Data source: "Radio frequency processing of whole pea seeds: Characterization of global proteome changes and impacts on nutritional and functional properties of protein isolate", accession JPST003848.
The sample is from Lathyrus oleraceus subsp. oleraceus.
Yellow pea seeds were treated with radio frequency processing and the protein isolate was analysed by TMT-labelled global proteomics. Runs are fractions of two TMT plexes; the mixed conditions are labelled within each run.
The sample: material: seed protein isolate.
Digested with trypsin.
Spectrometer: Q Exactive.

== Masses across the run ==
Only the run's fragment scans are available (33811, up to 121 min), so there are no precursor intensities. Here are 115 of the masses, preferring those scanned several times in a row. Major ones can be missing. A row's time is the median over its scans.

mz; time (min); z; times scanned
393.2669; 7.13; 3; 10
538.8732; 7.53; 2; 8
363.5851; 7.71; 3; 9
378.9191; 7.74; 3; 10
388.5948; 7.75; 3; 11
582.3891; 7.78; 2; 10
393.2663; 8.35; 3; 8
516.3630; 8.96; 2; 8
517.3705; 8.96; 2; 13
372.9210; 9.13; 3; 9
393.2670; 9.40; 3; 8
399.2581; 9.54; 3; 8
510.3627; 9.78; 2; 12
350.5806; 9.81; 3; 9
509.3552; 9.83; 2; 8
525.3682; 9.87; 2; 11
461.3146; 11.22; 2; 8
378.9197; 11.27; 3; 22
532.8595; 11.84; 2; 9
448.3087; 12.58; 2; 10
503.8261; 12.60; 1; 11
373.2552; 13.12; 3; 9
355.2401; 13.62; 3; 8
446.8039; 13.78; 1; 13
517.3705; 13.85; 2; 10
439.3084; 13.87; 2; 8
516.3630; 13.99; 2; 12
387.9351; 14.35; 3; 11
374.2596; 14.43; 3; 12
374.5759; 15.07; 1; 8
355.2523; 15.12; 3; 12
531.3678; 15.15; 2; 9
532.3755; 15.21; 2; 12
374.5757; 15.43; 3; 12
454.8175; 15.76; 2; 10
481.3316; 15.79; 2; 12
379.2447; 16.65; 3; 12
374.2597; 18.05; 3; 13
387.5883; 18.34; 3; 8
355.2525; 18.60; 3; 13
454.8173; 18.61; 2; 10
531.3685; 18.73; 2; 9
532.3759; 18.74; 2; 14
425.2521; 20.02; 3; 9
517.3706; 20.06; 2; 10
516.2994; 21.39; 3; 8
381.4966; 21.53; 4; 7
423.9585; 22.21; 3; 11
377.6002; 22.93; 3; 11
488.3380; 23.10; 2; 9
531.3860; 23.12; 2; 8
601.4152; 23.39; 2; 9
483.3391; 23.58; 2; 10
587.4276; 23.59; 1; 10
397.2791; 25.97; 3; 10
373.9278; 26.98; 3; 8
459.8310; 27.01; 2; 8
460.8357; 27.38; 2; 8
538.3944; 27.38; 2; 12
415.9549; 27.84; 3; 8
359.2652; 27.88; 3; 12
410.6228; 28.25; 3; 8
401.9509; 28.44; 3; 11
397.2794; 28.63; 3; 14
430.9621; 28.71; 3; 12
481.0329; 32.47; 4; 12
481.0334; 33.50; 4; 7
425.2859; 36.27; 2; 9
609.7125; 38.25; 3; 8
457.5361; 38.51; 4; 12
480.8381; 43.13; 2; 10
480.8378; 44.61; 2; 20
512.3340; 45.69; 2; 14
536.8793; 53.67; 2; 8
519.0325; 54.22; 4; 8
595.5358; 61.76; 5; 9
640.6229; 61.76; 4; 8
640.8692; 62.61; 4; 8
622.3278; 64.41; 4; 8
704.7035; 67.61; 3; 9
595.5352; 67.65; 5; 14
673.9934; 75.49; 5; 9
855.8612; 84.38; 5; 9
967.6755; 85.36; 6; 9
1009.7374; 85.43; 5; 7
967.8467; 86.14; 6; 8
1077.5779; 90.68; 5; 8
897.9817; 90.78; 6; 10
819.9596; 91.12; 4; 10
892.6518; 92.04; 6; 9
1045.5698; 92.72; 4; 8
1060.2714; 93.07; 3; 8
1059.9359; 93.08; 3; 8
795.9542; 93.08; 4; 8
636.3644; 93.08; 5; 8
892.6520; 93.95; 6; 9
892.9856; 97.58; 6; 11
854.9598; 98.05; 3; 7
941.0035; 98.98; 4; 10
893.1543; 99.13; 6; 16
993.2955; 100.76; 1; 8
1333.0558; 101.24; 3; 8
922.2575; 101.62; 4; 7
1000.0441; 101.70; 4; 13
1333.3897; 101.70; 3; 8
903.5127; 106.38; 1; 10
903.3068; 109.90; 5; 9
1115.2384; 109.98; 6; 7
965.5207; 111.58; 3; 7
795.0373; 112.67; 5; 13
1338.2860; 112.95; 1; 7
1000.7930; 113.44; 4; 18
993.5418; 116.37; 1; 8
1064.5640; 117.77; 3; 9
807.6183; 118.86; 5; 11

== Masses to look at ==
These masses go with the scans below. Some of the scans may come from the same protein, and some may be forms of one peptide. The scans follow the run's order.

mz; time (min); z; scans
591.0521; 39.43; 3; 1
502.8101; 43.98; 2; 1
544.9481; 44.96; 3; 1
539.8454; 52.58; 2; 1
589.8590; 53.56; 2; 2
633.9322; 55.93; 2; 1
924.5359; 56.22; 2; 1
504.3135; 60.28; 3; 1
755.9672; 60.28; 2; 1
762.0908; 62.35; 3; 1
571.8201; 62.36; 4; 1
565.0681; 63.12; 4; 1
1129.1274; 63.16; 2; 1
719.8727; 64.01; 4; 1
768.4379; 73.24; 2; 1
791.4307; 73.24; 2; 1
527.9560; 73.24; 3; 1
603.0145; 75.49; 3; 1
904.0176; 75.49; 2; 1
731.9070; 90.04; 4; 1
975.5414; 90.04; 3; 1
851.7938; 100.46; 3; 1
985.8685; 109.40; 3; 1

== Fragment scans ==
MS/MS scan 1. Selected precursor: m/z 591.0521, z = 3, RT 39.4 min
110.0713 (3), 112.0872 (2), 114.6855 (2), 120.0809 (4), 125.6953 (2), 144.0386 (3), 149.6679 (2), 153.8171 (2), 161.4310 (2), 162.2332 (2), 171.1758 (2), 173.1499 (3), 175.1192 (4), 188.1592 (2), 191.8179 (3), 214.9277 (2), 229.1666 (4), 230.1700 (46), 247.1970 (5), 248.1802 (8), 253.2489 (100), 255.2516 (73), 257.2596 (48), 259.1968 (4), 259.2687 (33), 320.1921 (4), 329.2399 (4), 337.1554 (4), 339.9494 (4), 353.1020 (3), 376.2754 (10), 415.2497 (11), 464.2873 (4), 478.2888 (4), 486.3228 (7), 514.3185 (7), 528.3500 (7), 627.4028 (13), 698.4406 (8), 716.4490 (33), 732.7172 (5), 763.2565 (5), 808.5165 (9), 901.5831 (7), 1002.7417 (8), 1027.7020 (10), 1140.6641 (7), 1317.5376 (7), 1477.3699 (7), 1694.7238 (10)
Top hit: [+229.1629]-GQVIAK[+229.1629]PGSVK[+229.1629]
Confidence in the match: near certain
Interpreted peaks:
intact tag	230.1700
a1	259.1968
y1	376.2754
b2	415.2497
a3	486.3228
b3	514.3185
b6++	528.3500
b4	627.4028
b5	698.4406
y5	716.4490

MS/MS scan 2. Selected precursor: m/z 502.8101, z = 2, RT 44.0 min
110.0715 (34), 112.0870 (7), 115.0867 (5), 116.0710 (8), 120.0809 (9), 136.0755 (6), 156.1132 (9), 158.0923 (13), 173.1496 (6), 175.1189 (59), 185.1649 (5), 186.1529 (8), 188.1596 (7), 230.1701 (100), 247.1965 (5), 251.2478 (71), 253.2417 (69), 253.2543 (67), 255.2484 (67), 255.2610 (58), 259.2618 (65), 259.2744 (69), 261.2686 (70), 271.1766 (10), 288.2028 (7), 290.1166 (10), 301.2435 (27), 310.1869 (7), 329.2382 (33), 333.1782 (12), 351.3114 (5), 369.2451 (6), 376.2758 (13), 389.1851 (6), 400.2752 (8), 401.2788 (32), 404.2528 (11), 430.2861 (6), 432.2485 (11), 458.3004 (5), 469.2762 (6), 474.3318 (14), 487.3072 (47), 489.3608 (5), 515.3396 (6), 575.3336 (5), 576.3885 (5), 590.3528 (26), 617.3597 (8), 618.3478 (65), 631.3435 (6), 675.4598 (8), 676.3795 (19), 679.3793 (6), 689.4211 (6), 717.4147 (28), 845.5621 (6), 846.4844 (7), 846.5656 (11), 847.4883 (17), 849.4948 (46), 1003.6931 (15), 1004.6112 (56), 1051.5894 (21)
Top hit: [+229.1629]-VTGMVLR
Confidence in the match: near certain
Interpreted peaks:
imm(R-NH3)	112.0870
y1-NH3	158.0923
y1	175.1189
intact tag	230.1701
y2-NH3	271.1766
y2	288.2028
internal TGM	290.1166
a1	301.2435
b1	329.2382
internal TGMV	389.1851
b2	430.2861
b3	487.3072
y5	575.3336
a4	590.3528
b4	618.3478
y6	676.3795
a5	689.4211
b5	717.4147
p	1004.6112

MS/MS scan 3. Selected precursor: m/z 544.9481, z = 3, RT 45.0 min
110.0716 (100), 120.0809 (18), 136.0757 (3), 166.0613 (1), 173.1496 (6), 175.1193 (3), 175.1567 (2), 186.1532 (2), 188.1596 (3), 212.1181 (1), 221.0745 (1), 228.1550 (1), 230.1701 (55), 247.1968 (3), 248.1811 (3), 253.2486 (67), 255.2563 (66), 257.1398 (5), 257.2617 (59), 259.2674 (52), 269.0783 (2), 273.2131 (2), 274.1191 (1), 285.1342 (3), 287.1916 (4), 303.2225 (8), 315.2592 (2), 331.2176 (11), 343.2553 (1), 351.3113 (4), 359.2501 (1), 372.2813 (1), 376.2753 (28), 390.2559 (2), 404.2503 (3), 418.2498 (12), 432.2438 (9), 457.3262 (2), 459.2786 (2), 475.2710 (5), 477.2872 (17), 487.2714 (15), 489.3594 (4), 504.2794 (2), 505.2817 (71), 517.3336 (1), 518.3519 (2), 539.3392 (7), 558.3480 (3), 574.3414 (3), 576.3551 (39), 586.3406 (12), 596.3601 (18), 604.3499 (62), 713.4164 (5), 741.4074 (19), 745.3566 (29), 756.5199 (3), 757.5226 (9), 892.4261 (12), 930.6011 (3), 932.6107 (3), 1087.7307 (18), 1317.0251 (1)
Top hit: [+229.1629]-TSSVHFC[+45.9877]GYK[+229.1629]
Confidence in the match: very likely
Interpreted peaks:
imm(H)	110.0716
imm(F)	120.0809
imm(Y)	136.0757
intact tag	230.1701
internal HF-CO	257.1398
internal HF	285.1342
a1	303.2225
b1	331.2176
y1-NH3	359.2501
y1	376.2753
a2	390.2559
b2	418.2498
a3	477.2872
b3-H2O	487.2714
b3	505.2817
y2	539.3392
a4	576.3551
b4-H2O	586.3406
y3	596.3601
b4	604.3499
a5	713.4164
b5	741.4074
y4	745.3566
y5	892.4261

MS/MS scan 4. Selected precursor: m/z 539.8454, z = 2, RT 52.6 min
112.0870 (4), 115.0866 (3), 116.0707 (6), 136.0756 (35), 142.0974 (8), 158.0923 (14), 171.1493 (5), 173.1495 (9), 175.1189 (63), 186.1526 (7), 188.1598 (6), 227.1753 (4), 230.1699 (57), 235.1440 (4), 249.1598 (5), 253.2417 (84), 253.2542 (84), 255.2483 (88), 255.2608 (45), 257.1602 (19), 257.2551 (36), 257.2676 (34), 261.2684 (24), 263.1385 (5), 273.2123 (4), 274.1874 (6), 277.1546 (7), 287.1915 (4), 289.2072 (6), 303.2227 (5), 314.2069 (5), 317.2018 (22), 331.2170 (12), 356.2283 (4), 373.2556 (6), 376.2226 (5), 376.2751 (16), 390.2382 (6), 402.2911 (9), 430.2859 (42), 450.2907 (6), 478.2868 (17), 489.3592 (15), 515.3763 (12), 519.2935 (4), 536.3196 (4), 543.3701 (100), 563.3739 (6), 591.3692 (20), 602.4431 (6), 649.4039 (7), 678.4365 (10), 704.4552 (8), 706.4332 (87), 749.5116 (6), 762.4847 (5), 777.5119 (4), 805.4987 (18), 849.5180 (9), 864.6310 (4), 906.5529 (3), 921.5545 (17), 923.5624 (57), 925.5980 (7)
Top hit: [+229.1629]-SLITLFR
Confidence in the match: toss-up
Competing matches: [+229.1629]-SLLTIFR, toss-up
Interpreted peaks, taking the likeliest candidate:
imm(R-NH3)	112.0870
y1-NH3	158.0923
y1	175.1189
intact tag	230.1699
a1	289.2072
b1	317.2018
a2	402.2911
b2	430.2859
a3	515.3763
y4-NH3	519.2935
y4	536.3196
b3	543.3701
y5	649.4039
y6	762.4847

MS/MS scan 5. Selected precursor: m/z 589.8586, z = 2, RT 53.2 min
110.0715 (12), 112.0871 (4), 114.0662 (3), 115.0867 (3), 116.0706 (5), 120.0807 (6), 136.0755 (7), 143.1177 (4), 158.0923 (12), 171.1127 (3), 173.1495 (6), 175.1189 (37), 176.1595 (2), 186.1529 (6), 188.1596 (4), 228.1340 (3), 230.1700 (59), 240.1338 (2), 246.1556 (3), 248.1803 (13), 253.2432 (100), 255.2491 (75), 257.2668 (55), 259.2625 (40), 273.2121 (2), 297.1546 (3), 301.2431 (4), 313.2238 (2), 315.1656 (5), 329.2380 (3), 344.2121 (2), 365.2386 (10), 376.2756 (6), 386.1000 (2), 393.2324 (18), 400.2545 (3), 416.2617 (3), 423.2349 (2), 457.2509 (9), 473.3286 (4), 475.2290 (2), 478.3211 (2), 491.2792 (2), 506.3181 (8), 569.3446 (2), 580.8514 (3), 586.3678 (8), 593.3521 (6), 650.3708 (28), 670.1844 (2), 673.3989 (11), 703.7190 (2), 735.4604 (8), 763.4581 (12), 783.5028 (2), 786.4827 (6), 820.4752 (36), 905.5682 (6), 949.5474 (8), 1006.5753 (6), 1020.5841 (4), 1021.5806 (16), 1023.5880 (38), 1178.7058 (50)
Top hit: [+229.1629]-YLSGLGIAR
Confidence in the match: near certain
Interpreted peaks:
imm(R-NH3)	112.0871
imm(Y)	136.0755
y1-NH3	158.0923
y1	175.1189
internal GLG	228.1340
intact tag	230.1700
y2	246.1556
internal SGLG	315.1656
a1	365.2386
b1	393.2324
y4	416.2617
a2	478.3211
b2	506.3181
y6-NH3	569.3446
p-H2O++	580.8514
y6	586.3678
b3	593.3521
b4	650.3708
y7	673.3989
a5	735.4604
b5	763.4581
y8	786.4827
b6	820.4752
p	1178.7058

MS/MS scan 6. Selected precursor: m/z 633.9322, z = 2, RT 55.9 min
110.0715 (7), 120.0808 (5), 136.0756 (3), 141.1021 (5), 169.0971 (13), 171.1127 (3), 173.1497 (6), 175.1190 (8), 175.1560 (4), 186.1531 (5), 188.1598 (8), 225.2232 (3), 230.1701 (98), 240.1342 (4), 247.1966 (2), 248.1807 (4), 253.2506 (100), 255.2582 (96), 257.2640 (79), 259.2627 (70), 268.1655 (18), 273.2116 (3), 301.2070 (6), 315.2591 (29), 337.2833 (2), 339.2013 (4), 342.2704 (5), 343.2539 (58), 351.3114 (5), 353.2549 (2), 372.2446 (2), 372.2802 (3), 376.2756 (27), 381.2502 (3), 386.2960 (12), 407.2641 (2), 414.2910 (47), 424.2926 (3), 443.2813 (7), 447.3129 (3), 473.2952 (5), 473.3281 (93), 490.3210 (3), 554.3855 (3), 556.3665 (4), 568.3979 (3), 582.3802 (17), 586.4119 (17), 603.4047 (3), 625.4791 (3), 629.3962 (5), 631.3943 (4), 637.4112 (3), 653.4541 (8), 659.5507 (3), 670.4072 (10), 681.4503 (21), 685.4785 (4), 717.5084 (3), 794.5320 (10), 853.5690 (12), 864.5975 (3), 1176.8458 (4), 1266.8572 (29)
Top hit: [+229.1629]-LAPAVLPK[+229.1629]
Confidence in the match: near certain
Interpreted peaks:
intact tag	230.1701
internal APA	240.1342
internal PAV	268.1655
a1	315.2591
internal APAV	339.2013
b1	343.2539
y1	376.2756
internal PAVL	381.2502
a2	386.2960
b2	414.2910
y2	473.3281
a4	554.3855
y3-H2O	568.3979
b4	582.3802
y3	586.4119
a5	653.4541
b5	681.4503
y4	685.4785
b6	794.5320
y6	853.5690
p	1266.8572

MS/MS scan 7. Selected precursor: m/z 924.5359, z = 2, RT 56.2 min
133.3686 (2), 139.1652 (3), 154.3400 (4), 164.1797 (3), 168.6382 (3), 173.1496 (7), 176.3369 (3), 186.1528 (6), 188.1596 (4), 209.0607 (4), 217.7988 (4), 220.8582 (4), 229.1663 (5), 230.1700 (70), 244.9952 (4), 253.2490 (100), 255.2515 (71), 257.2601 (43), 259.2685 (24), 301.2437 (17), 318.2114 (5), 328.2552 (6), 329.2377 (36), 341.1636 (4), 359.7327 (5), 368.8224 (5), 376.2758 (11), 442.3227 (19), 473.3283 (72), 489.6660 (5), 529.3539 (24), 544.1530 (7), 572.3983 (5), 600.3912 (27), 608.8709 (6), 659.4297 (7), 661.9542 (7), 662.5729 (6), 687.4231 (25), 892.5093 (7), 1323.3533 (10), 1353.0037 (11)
Top hit: [+229.1629]-VLSASPTAFSANPK[+229.1629]
Confidence in the match: near certain
Interpreted peaks:
intact tag	230.1700
a1	301.2437
b1	329.2377
y1	376.2758
b2	442.3227
y2	473.3283
b3	529.3539
a4	572.3983
b4	600.3912
a5	659.4297
b5	687.4231
y6	892.5093

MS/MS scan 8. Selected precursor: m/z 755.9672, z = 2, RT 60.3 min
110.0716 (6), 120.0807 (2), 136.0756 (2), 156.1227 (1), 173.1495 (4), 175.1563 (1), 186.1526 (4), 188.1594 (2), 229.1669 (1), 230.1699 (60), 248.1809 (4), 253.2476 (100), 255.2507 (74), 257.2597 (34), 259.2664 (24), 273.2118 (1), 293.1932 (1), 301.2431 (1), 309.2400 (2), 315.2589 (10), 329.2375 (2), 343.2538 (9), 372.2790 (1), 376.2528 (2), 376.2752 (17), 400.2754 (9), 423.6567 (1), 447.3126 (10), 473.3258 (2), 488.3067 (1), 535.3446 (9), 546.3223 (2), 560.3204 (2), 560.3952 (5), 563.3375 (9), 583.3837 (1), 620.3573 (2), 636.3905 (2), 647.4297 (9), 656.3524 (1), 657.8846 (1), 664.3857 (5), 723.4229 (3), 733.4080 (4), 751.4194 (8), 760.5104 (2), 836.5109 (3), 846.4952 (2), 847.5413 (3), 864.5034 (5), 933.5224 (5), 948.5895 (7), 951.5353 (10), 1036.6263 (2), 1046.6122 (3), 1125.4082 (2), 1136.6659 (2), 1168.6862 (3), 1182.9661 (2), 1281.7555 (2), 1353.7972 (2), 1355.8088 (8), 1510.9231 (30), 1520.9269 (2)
Top hit: [+229.1629]-LGYTSLSLAK[+229.1629]
Confidence in the match: near certain
Interpreted peaks:
imm(Y)	136.0756
intact tag	230.1699
a1	315.2589
b1	343.2538
a2	372.2790
y1	376.2752
b2	400.2754
y2	447.3126
a3	535.3446
y3	560.3952
b3	563.3375
a4	636.3905
y4	647.4297
b4	664.3857
a5	723.4229
b5-H2O	733.4080
b5	751.4194
y5	760.5104
a6	836.5109
b6-H2O	846.4952
y6	847.5413
b6	864.5034
b7-H2O	933.5224
y7	948.5895
b7	951.5353
b8-H2O	1046.6122
y9	1168.6862
p	1510.9231

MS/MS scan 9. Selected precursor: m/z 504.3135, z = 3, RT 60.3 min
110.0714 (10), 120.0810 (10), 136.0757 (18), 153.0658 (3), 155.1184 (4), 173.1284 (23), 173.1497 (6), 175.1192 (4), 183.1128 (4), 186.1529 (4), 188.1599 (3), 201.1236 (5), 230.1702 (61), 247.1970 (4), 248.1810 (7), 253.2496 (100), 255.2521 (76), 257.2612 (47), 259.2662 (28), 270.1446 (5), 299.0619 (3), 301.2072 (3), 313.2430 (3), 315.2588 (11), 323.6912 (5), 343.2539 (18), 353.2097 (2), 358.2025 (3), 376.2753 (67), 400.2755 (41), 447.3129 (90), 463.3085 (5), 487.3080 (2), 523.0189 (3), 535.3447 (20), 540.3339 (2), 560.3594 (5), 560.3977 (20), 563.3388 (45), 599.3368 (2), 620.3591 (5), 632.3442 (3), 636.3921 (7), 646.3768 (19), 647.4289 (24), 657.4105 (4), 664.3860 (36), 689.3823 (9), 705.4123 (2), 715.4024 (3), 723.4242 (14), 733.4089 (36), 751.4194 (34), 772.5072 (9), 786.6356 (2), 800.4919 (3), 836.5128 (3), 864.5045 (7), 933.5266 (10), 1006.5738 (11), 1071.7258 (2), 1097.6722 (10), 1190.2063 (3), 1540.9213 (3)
Same neutral mass as scan 8, at another charge and at about the same time. Shared peaks include scan 8's b3, b4, b5, b6, y1, y2, y3 and y4.
Top hit: [+229.1629]-LGYTSLSLAK[+229.1629]
Confidence in the match: near certain
Interpreted peaks:
imm(Y)	136.0757
internal SL-CO	173.1284
internal SL-H2O	183.1128
internal SL	201.1236
intact tag	230.1702
a1	315.2588
b1	343.2539
y1	376.2753
b2	400.2755
y2	447.3129
a3	535.3447
y3	560.3977
b3	563.3388
a4	636.3921
b4-H2O	646.3768
y4	647.4289
b4	664.3860
a5	723.4242
b5-H2O	733.4089
b5	751.4194
a6	836.5128
b6	864.5045
b7-H2O	933.5266

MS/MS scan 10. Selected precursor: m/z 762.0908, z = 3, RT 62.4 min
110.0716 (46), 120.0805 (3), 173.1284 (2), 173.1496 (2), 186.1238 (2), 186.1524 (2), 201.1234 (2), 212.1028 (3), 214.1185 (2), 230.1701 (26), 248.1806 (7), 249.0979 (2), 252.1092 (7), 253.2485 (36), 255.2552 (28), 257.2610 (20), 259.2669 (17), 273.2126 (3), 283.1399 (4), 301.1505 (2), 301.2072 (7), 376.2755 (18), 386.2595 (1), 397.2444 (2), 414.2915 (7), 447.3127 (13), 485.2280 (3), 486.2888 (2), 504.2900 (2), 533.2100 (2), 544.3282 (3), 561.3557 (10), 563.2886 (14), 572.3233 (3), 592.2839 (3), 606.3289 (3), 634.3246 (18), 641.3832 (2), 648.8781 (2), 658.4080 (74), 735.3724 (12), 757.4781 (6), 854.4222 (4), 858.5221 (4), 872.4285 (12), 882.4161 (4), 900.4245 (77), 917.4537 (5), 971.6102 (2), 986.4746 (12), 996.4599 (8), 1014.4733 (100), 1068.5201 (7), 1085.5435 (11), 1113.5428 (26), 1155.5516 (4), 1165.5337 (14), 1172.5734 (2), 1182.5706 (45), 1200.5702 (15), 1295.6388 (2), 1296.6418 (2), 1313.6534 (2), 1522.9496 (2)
Top hit: [+229.1629]-ALC[+45.9877]AEHNVSLLTVPNAK[+229.1629]
Confidence in the match: very likely
Interpreted peaks:
imm(H)	110.0716
internal SL-CO	173.1284
internal NV-CO	186.1238
internal SL	201.1234
internal PN	212.1028
internal NV	214.1185
intact tag	230.1701
internal HN	252.1092
a1	273.2126
internal PNA	283.1399
internal NVS	301.1505
b1	301.2072
y1	376.2755
b2	414.2915
y2	447.3127
y3-NH3	544.3282
y3	561.3557
b3	563.2886
a4	606.3289
b4	634.3246
y4-NH3	641.3832
y4	658.4080
y5	757.4781
y6	858.5221
a6	872.4285
b6-H2O	882.4161
b6	900.4245
y7	971.6102
a7	986.4746
b7-H2O	996.4599
b7	1014.4733
a8	1085.5435
b8	1113.5428
a9	1172.5734
b9	1200.5702
b10-H2O	1295.6388
b10-H2O isotope	1296.6418
b10	1313.6534

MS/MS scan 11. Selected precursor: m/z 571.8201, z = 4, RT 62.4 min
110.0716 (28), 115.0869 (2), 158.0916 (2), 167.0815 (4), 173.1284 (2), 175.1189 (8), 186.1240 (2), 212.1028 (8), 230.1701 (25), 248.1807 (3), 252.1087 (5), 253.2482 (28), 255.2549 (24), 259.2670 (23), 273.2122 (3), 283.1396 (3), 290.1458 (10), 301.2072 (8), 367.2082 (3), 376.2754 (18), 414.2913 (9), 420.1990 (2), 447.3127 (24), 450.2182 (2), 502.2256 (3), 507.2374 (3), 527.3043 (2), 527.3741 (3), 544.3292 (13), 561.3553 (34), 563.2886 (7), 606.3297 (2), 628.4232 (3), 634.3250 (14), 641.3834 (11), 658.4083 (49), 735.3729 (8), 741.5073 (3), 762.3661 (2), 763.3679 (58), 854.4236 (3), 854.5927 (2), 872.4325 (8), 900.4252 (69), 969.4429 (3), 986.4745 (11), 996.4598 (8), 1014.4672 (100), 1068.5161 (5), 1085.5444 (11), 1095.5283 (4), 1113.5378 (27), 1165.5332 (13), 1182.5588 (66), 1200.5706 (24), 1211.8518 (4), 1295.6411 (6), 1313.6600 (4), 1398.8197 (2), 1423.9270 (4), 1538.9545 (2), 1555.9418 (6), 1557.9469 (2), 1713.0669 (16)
Same neutral mass as scan 10, in a different charge state and at about the same time. The peaks in common include that scan's b7, b8, b9, b10, y1, y2, y3 and y4.
Top hit: [+229.1629]-ALC[+45.9877]AEHNVSLLTVPNAK[+229.1629]
Confidence in the match: very likely
Interpreted peaks:
imm(H)	110.0716
internal PN	212.1028
intact tag	230.1701
internal HN	252.1087
a1	273.2122
internal PNA	283.1396
b1	301.2072
y1	376.2754
b2	414.2913
y2	447.3127
y3-NH3	544.3292
y3	561.3553
b3	563.2886
a4	606.3297
b4	634.3250
y4-NH3	641.3834
y4	658.4083
a5	735.3729
b5	763.3679
a6	872.4325
b6	900.4252
a7	986.4745
b7-H2O	996.4598
b7	1014.4672
a8	1085.5444
b8-H2O	1095.5283
b8	1113.5378
b9-H2O	1182.5588
b9	1200.5706
b10-H2O	1295.6411
b10	1313.6600

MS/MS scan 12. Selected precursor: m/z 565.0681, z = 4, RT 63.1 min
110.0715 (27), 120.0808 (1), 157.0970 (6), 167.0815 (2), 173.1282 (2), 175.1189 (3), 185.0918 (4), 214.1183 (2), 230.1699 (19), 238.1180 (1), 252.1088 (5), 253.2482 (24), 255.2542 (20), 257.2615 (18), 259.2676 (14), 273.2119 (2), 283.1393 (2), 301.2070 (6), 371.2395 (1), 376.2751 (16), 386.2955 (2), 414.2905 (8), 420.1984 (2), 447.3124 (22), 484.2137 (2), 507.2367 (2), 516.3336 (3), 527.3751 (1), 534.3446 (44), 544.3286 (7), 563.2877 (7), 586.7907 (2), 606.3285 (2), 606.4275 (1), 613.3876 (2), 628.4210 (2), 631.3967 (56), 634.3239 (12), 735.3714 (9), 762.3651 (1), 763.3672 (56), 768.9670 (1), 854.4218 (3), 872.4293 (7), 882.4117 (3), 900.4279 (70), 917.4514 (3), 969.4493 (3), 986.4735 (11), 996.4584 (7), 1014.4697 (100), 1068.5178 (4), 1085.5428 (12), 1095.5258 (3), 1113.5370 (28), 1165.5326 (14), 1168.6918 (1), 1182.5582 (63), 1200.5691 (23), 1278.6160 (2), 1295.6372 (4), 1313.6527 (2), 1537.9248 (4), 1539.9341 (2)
Top hit: [+229.1629]-ALC[+45.9877]AEHNVSLLTVPSAK[+229.1629]
Confidence in the match: very likely
Interpreted peaks:
imm(H)	110.0715
internal PS-CO	157.0970
internal PS-H2O	167.0815
internal PS	185.0918
internal NV	214.1183
intact tag	230.1699
internal HN	252.1088
a1	273.2119
b1	301.2070
y1	376.2751
a2	386.2955
b2	414.2905
y2	447.3124
y3-H2O	516.3336
y3	534.3446
b3	563.2877
a4	606.3285
y4-H2O	613.3876
y4	631.3967
b4	634.3239
a5	735.3714
b5	763.3672
a6	872.4293
b6-H2O	882.4117
b6	900.4279
a7	986.4735
b7-H2O	996.4584
b7	1014.4697
a8	1085.5428
b8-H2O	1095.5258
b8	1113.5370
b9-H2O	1182.5582
b9	1200.5691
b10-H2O	1295.6372
b10	1313.6527

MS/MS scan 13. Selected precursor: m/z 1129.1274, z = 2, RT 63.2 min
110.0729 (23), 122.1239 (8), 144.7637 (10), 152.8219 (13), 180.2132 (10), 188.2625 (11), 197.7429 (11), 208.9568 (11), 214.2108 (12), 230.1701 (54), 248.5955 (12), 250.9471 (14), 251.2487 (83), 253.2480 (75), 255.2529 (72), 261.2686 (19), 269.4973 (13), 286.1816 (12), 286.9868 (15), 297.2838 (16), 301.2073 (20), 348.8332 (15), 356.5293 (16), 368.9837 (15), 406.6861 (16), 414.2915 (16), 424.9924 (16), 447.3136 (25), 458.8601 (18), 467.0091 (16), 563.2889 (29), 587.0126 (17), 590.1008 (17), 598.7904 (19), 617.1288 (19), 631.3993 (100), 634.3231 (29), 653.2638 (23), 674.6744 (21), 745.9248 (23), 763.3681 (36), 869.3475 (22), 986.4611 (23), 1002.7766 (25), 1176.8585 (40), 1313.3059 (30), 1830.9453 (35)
Same neutral mass as scan 12, at another charge and at about the same time. The peaks in common include scan 12's b1, b2, b3, b4, b5, y2 and y4.
Top hit: [+229.1629]-ALC[+45.9877]AEHNVSLLTVPSAK[+229.1629]
Confidence in the match: very likely
Interpreted peaks:
imm(H)	110.0729
intact tag	230.1701
b1	301.2073
b2	414.2915
y2	447.3136
b3	563.2889
y4	631.3993
b4	634.3231
b5	763.3681

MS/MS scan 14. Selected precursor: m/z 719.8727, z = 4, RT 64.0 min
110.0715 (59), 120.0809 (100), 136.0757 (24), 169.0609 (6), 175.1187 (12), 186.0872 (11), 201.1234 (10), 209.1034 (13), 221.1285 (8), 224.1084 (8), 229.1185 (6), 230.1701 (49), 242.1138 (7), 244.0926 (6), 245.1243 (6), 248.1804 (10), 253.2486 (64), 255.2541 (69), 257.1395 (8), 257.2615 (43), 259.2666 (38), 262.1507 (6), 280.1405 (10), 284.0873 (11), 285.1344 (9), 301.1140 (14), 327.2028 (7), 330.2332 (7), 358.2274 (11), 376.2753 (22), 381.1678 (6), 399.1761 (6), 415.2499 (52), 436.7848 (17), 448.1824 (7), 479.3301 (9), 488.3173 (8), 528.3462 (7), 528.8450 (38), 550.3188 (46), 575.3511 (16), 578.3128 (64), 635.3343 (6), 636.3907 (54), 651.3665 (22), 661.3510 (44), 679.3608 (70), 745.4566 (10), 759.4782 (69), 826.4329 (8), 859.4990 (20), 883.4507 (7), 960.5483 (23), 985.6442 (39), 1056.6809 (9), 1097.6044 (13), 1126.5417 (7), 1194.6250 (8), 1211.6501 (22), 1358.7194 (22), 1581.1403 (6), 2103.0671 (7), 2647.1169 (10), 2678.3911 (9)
Top hit: [+229.1629]-GAGYTFGQDIAAHFNHTNGLSLISR
Confidence in the match: near certain
Interpreted peaks:
imm(H)	110.0715
imm(F)	120.0809
imm(Y)	136.0757
y1	175.1187
internal GQ	186.0872
internal LS	201.1234
internal AH	209.1034
internal DI	229.1185
intact tag	230.1701
internal QD	244.0926
y2-NH3	245.1243
internal HF-CO	257.1395
y2	262.1507
internal AAH	280.1405
internal HF	285.1344
internal GQD	301.1140
a2	330.2332
b2	358.2274
internal HFN	399.1761
b3	415.2499
internal FGQD	448.1824
y4	488.3173
a4	550.3188
y5	575.3511
b4	578.3128
a5	651.3665
b5-H2O	661.3510
b5	679.3608
y7	745.4566
b6	826.4329
y8	859.4990
b7	883.4507
y9	960.5483
y10	1097.6044
b9	1126.5417
y11-NH3	1194.6250
y11	1211.6501
y12	1358.7194

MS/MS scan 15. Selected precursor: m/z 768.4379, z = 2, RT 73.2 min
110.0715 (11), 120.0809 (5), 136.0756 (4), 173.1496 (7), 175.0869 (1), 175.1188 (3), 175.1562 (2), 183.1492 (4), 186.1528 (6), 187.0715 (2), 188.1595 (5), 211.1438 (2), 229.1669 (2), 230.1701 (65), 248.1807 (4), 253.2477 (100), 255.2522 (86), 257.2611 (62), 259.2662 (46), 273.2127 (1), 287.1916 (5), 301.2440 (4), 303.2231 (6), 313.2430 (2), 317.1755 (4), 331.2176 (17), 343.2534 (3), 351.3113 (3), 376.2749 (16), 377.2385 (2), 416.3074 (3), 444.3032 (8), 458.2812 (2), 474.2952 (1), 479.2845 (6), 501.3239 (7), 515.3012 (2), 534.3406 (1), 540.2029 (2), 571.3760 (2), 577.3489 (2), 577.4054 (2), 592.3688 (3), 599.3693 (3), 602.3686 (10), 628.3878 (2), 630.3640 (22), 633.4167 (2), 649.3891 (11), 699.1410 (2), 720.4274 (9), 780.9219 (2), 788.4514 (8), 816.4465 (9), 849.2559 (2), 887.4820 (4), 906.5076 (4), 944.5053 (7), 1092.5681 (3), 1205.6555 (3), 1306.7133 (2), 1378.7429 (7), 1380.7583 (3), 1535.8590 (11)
Top hit: [+229.1629]-TLGEWAGLCK[+229.1629]
Confidence in the match: very likely
Interpreted peaks:
intact tag	230.1701
a1	303.2231
b1	331.2176
y1	376.2749
a2	416.3074
b2	444.3032
y2	479.2845
b3	501.3239
y3	592.3688
a4	602.3686
b4	630.3640
y4	649.3891
y5	720.4274
a5	788.4514
b5	816.4465
b6	887.4820
y6	906.5076
b7	944.5053
y8	1092.5681
y9	1205.6555
p	1535.8590

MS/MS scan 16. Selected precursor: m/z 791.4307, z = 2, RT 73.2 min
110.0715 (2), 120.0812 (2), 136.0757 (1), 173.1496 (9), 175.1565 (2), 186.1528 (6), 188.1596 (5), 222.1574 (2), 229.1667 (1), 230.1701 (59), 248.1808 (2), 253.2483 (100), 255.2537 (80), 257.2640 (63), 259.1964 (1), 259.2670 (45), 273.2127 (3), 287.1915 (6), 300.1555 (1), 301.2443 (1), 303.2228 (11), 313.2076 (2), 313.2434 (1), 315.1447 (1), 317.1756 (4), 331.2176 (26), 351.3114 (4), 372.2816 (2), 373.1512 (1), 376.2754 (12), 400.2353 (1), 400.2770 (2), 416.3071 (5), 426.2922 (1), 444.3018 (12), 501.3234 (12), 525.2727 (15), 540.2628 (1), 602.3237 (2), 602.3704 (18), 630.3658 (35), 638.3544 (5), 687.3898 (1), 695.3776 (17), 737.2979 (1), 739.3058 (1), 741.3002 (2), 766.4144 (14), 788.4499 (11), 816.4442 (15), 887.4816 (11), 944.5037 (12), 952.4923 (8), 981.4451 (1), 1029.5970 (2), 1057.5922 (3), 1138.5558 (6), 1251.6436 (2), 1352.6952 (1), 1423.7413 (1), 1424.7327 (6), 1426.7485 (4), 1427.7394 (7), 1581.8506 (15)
Relative to scan 15, the neutral mass is about 45.99 Da heavier. Shared peaks include scan 15's b1, b2, b3, b4, b5, b6, b7 and y1. Shifted by that mass: scan 15's y2 to 525.2727, y3 to 638.3544, y4 to 695.3776, y5 to 766.4144, y6 to 952.4923.
Top hit: [+229.1629]-TLGEWAGLC[+45.9877]K[+229.1629]
Confidence in the match: very likely
Interpreted peaks:
intact tag	230.1701
internal LGE	300.1555
a1	303.2228
internal WAG	315.1447
b1	331.2176
internal GEW	373.1512
y1	376.2754
a2	416.3071
b2-H2O	426.2922
b2	444.3018
b3	501.3234
y2	525.2727
a4	602.3704
b4	630.3658
y3	638.3544
y4	695.3776
y5	766.4144
a5	788.4499
b5	816.4442
b6	887.4816
b7	944.5037
y6	952.4923
a8	1029.5970
b8	1057.5922
y8	1138.5558
y9	1251.6436
p	1581.8506

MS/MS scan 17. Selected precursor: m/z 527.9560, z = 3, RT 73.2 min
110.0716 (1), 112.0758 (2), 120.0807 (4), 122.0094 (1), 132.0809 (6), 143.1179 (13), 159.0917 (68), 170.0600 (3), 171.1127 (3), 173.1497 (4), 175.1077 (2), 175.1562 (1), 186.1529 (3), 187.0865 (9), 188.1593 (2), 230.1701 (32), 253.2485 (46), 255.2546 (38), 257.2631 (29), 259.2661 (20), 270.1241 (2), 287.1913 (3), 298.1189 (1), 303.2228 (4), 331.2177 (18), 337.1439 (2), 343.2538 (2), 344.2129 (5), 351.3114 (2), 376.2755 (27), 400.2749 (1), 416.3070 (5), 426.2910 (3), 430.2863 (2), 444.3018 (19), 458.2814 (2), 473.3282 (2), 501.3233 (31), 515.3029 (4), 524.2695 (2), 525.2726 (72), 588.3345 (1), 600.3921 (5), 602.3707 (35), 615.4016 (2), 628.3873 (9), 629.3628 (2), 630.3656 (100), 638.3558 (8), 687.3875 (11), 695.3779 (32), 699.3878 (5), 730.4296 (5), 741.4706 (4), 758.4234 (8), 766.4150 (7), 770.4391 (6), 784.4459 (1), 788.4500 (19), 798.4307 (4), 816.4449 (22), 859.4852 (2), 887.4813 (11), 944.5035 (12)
Same neutral mass as scan 16, in a different charge state and at about the same time. Shared peaks include that scan's b5, b6, b7, y1, y2, y3, y4 and y5.
Top hit: [+229.1629]-TLGEWAGLC[+45.9877]K[+229.1629]
Confidence in the match: very likely
Interpreted peaks:
internal LG-CO	143.1179
imm(W)	159.0917
internal LG	171.1127
intact tag	230.1701
a1	303.2228
b1	331.2177
y1	376.2755
a2	416.3070
b2-H2O	426.2910
b2	444.3018
a3	473.3282
b3	501.3233
y2	525.2726
a4	602.3707
b4	630.3656
y3	638.3558
y4	695.3779
y5	766.4150
a5	788.4500
b5-H2O	798.4307
b5	816.4449
a6	859.4852
b6	887.4813
b7	944.5035

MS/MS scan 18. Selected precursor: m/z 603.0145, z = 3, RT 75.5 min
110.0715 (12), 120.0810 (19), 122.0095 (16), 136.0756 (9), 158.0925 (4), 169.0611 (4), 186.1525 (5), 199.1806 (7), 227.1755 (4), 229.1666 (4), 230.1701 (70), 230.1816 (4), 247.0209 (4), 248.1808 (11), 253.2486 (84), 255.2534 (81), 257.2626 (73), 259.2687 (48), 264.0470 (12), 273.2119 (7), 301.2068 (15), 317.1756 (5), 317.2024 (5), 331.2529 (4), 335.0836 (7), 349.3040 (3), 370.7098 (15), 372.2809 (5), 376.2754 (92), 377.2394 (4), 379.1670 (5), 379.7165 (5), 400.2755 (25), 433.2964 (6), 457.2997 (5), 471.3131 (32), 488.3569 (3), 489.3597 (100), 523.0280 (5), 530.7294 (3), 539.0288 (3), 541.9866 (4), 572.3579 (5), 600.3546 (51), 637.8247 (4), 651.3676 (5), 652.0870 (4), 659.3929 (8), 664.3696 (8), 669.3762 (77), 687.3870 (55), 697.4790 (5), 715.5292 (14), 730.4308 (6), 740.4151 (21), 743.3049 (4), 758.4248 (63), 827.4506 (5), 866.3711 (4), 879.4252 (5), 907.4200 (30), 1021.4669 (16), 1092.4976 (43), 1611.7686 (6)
Top hit: [+229.1629]-AVAESAC[+45.9877]NALLLK[+229.1629]
Confidence in the match: very likely
Interpreted peaks:
internal LL-CO	199.1806
internal LL	227.1755
intact tag	230.1701
internal C[+45.9877]N	264.0470
a1	273.2119
b1	301.2068
internal AC[+45.9877]N	335.0836
a2	372.2809
y1	376.2754
b2	400.2755
b3	471.3131
y2	489.3597
a4	572.3579
b4	600.3546
a5	659.3929
b5-H2O	669.3762
b5	687.3870
y4	715.5292
a6	730.4308
b6-H2O	740.4151
b6	758.4248
a7	879.4252
b7	907.4200
b8	1021.4669
b9	1092.4976

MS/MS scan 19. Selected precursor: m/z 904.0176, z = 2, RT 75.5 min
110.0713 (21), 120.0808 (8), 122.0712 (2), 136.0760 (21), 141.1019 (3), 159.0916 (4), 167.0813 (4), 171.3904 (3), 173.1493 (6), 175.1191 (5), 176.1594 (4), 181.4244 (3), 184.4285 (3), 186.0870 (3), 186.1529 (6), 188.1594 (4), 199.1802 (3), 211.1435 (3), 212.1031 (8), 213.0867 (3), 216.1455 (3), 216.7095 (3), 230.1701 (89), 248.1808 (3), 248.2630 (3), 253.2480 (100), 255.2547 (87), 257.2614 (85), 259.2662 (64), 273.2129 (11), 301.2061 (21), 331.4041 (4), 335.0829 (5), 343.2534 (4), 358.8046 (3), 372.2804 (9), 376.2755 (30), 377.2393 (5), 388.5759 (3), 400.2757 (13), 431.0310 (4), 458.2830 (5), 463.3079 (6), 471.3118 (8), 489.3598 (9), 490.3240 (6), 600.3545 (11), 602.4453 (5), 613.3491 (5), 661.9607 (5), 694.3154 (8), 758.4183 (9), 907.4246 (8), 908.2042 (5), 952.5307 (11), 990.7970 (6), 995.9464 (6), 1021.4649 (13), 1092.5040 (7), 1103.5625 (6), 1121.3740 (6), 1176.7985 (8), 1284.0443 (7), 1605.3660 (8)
Same neutral mass as scan 18, in a different charge state and at about the same time. The peaks in common include that scan's b3, b4, b6, b7, b8, b9, y1 and y2.
Top hit: [+229.1629]-AVAESAC[+45.9877]NALLLK[+229.1629]
Confidence in the match: very likely
Interpreted peaks:
intact tag	230.1701
a1	273.2129
b1	301.2061
a2	372.2804
y1	376.2755
b2	400.2757
b3	471.3118
y2	489.3598
b4	600.3545
y3	602.4453
b6	758.4183
b7	907.4246
b8	1021.4649
b9	1092.5040

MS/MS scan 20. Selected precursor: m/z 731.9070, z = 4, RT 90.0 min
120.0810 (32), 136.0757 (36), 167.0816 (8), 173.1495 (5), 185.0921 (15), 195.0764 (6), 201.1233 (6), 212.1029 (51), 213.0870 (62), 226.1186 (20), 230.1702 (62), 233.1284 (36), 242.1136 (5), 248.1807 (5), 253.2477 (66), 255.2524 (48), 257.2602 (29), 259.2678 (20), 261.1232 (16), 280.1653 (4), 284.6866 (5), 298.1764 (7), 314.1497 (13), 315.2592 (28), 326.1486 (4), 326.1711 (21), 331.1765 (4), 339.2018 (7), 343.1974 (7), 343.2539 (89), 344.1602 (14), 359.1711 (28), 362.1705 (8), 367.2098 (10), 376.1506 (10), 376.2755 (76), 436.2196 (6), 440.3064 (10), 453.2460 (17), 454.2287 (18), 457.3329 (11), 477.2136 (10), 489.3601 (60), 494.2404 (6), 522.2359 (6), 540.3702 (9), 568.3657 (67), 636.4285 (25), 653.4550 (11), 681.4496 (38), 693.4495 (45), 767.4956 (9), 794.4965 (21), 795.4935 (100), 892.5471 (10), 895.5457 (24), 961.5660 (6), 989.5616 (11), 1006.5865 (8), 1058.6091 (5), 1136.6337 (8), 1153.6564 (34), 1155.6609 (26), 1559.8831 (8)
Top hit: [+229.1629]-IPQLNPNFYPDIQPYTTGFLK[+229.1629]
Confidence in the match: near certain
Interpreted peaks:
imm(F)	120.0810
imm(Y)	136.0757
internal PD-CO	185.0921
internal NP	212.1029
internal PD	213.0870
internal PQ	226.1186
intact tag	230.1702
internal YP-CO	233.1284
internal YP	261.1232
a1	315.2592
internal NPN	326.1486
internal PDI	326.1711
internal PQL	339.2018
b1	343.2539
internal PYT-H2O	344.1602
internal PNF	359.1711
internal PYT	362.1705
internal YPD	376.1506
y1	376.2755
b2	440.3064
internal PQLN	453.2460
internal PDIQ	454.2287
y2	489.3601
internal PNFY	522.2359
a3	540.3702
b3	568.3657
y3	636.4285
a4	653.4550
b4	681.4496
y4	693.4495
a5	767.4956
y5	794.4965
b5	795.4935
b6	892.5471
y6	895.5457
b7-NH3	989.5616
b7	1006.5865
y7	1058.6091
b8-NH3	1136.6337
b8	1153.6564
y8	1155.6609

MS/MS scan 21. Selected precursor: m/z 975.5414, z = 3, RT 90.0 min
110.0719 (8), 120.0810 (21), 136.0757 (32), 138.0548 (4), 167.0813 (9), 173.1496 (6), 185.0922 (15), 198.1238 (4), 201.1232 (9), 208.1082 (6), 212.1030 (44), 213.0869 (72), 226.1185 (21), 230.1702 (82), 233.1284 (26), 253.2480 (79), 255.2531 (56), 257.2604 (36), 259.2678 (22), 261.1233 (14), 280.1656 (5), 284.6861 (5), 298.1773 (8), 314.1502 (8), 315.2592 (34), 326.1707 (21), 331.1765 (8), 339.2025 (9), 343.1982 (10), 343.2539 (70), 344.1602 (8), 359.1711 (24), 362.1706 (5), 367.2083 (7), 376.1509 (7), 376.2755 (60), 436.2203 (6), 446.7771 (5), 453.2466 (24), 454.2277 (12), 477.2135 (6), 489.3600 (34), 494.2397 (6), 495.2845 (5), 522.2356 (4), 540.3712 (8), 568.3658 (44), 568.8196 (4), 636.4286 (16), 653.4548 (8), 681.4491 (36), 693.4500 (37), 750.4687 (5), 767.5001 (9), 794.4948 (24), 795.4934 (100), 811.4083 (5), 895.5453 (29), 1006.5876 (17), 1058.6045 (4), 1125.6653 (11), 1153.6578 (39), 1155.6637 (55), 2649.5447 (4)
The same neutral mass as scan 20, at another charge and at about the same time. Recurring here: that scan's y1, y2, y3, y4, y5, y6, y7 and y8.
Top hit: [+229.1629]-IPQLNPNFYPDIQPYTTGFLK[+229.1629]
Confidence in the match: near certain
Interpreted peaks:
imm(F)	120.0810
imm(Y)	136.0757
internal PD-CO	185.0922
internal PQ-CO	198.1238
internal NP	212.1030
internal PD	213.0869
internal PQ	226.1185
intact tag	230.1702
internal YP-CO	233.1284
internal YP	261.1233
a1	315.2592
internal PDI	326.1707
internal PQL	339.2025
b1	343.2539
internal PYT-H2O	344.1602
internal PNF	359.1711
internal PYT	362.1706
internal YPD	376.1509
y1	376.2755
internal PQLN	453.2466
internal PDIQ	454.2277
y2	489.3600
internal PNFY	522.2356
a3	540.3712
b3	568.3658
y3	636.4286
a4	653.4548
b4	681.4491
y4	693.4500
a5	767.5001
y5	794.4948
b5	795.4934
y6	895.5453
b7	1006.5876
y7	1058.6045
a8	1125.6653
b8	1153.6578
y8	1155.6637

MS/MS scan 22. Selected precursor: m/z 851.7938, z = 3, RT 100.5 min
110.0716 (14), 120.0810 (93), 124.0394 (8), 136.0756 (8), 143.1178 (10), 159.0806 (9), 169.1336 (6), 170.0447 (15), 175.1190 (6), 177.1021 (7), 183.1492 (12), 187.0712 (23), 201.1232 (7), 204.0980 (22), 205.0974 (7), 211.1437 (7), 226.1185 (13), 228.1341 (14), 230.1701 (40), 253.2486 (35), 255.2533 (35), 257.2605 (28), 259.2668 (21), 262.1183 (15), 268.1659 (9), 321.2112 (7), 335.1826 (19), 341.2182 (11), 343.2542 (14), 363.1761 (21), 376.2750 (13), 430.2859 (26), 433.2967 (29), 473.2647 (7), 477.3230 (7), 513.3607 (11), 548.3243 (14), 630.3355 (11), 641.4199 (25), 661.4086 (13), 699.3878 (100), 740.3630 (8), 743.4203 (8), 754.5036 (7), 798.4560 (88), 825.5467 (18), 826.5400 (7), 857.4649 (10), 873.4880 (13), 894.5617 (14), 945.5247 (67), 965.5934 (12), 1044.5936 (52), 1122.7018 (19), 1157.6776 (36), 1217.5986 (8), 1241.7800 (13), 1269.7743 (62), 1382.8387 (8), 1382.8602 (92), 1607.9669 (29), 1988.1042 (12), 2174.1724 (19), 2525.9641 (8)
Top hit: [+229.1629]-GIIQLASATLSALEESNC[+45.9877]TK[+229.1629]
Confidence in the match: very likely
Interpreted peaks:
intact tag	230.1701
y1	376.2750
y2	477.3230
b3	513.3607
b4	641.4199
y4	740.3630
b5	754.5036
b6	825.5467
b7-H2O	894.5617
b8-H2O	965.5934

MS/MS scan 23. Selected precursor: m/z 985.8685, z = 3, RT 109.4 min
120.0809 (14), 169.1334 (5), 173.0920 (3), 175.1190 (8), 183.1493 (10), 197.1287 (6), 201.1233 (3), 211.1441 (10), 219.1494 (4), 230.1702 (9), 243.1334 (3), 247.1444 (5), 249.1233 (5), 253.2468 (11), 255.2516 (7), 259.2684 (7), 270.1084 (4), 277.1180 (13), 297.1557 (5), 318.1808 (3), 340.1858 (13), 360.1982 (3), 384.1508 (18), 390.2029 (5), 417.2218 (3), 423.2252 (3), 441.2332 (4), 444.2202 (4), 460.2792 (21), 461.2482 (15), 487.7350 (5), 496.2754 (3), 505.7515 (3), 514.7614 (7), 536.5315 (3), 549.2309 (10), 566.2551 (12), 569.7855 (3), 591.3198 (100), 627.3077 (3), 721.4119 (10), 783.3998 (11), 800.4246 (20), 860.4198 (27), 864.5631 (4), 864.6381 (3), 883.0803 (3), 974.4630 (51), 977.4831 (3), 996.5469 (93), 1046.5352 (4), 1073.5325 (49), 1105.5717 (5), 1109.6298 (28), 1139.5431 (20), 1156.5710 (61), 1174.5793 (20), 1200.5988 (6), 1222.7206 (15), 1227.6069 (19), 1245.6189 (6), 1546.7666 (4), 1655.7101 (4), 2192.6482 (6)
Top hit: [+229.1629]-MVMPGDNVTAVFELILPVPLETGQR
Confidence in the match: near certain
Interpreted peaks:
imm(F)	120.0809
internal PV-CO	169.1334
internal TA	173.0920
y1	175.1190
internal LP-CO	183.1493
internal PV	197.1287
internal VT	201.1233
internal LP	211.1441
internal VF-CO	219.1494
intact tag	230.1702
internal EL	243.1334
internal VF	247.1444
internal FE-CO	249.1233
internal PGD	270.1084
internal FE	277.1180
internal AVF	318.1808
internal PLE	340.1858
y3	360.1982
internal PGDN	384.1508
internal FEL	390.2029
internal PLET	441.2332
y4-NH3	444.2202
b2	460.2792
y4	461.2482
b3	591.3198
y7-NH3	783.3998
y7	800.4246
b6	860.4198
b7	974.4630
y9	996.5469
b8	1073.5325
y10	1109.6298
b9-H2O	1156.5710
b9	1174.5793
y11	1222.7206
b10-H2O	1227.6069
b10	1245.6189

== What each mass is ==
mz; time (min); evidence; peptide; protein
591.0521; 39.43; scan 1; [+229.1629]-GQVIAK[+229.1629]PGSVK[+229.1629]; Elongation factor Tu (A0A9D4XX16)
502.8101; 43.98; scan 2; [+229.1629]-VTGMVLR; Proline iminopeptidase (A0A9D5H0P7)
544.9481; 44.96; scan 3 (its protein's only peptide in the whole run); [+229.1629]-TSSVHFC[+45.9877]GYK[+229.1629]; C2H2-type domain-containing protein (A0A9D4X1F1) (rests on one peptide)
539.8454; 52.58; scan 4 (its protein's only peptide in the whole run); [+229.1629]-SLITLFR (only a guess); Protein SDA1 (A0A9D5B7Z5), if the peptide is right (rests on one peptide)
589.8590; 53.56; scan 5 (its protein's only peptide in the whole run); [+229.1629]-YLSGLGIAR; Protein hir2 (A0A9D5BG96) (rests on one peptide)
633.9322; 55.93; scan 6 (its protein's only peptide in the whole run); [+229.1629]-LAPAVLPK[+229.1629]; Coiled-coil domain-containing protein 12 (A0A9D4W3X2) (rests on one peptide)
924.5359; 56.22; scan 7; [+229.1629]-VLSASPTAFSANPK[+229.1629]; Dolichyl-diphosphooligosaccharide--protein glycosyltransferase 48 kDa subunit (A0A9D4VS27)
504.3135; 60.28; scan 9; [+229.1629]-LGYTSLSLAK[+229.1629]; Dolichyl-diphosphooligosaccharide--protein glycosyltransferase 48 kDa subunit (A0A9D4VS27)
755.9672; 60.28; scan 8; [+229.1629]-LGYTSLSLAK[+229.1629]; Dolichyl-diphosphooligosaccharide--protein glycosyltransferase 48 kDa subunit (A0A9D4VS27)
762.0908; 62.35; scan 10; [+229.1629]-ALC[+45.9877]AEHNVSLLTVPNAK[+229.1629]; a variant or close relative of 40S ribosomal protein S12 (A0A9D4VXW1)
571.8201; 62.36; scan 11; [+229.1629]-ALC[+45.9877]AEHNVSLLTVPNAK[+229.1629]; a variant or close relative of 40S ribosomal protein S12 (A0A9D4VXW1)
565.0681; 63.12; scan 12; [+229.1629]-ALC[+45.9877]AEHNVSLLTVPSAK[+229.1629]; 40S ribosomal protein S12 (A0A9D4VXW1)
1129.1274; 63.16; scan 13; [+229.1629]-ALC[+45.9877]AEHNVSLLTVPSAK[+229.1629]; 40S ribosomal protein S12 (A0A9D4VXW1)
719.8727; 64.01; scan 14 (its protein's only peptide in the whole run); [+229.1629]-GAGYTFGQDIAAHFNHTNGLSLISR; Serine/threonine-protein phosphatase (A0A9D4YCY2) (rests on one peptide)
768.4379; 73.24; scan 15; [+229.1629]-TLGEWAGLCK[+229.1629]; 40S ribosomal protein S12 (A0A9D4VXW1)
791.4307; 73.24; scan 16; [+229.1629]-TLGEWAGLC[+45.9877]K[+229.1629]; 40S ribosomal protein S12 (A0A9D4VXW1)
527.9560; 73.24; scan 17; [+229.1629]-TLGEWAGLC[+45.9877]K[+229.1629]; 40S ribosomal protein S12 (A0A9D4VXW1)
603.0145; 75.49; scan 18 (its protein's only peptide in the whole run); [+229.1629]-AVAESAC[+45.9877]NALLLK[+229.1629]; phosphopyruvate hydratase (A0A9D4Y9L9) (rests on one peptide)
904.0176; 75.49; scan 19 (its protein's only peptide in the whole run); [+229.1629]-AVAESAC[+45.9877]NALLLK[+229.1629]; phosphopyruvate hydratase (A0A9D4Y9L9) (rests on one peptide)
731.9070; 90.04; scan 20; [+229.1629]-IPQLNPNFYPDIQPYTTGFLK[+229.1629]; Proline iminopeptidase (A0A9D5H0P7)
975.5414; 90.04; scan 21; [+229.1629]-IPQLNPNFYPDIQPYTTGFLK[+229.1629]; Proline iminopeptidase (A0A9D5H0P7)
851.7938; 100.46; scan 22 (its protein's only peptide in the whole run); [+229.1629]-GIIQLASATLSALEESNC[+45.9877]TK[+229.1629]; Sec1 family domain-containing protein MIP3 (A0A9D4VRZ1) (rests on one peptide)
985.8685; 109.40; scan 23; [+229.1629]-MVMPGDNVTAVFELILPVPLETGQR; Elongation factor Tu (A0A9D4XX16)

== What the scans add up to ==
- Scans 1 and 23: 2 peptides of Elongation factor Tu (KIW84_032255, A0A9D4XX16). These scans cover residues 351-361 and 411-435 of its 455 residues.
- Scans 2, 20 and 21: 2 peptides of Proline iminopeptidase (KIW84_015630, A0A9D5H0P7). These scans cover residues 71-91 and 201-207 of its 395 residues.
- Scans 7, 8 and 9: 2 peptides of Dolichyl-diphosphooligosaccharide--protein glycosyltransferase 48 kDa subunit (KIW84_074332, A0A9D4VS27). These scans cover residues 197-210 and 380-389 of its 433 residues.
- Scans 10, 11, 12, 13, 15, 16 and 17: 3 peptides of 40S ribosomal protein S12 (KIW84_076957, A0A9D4VXW1) or of its close relatives.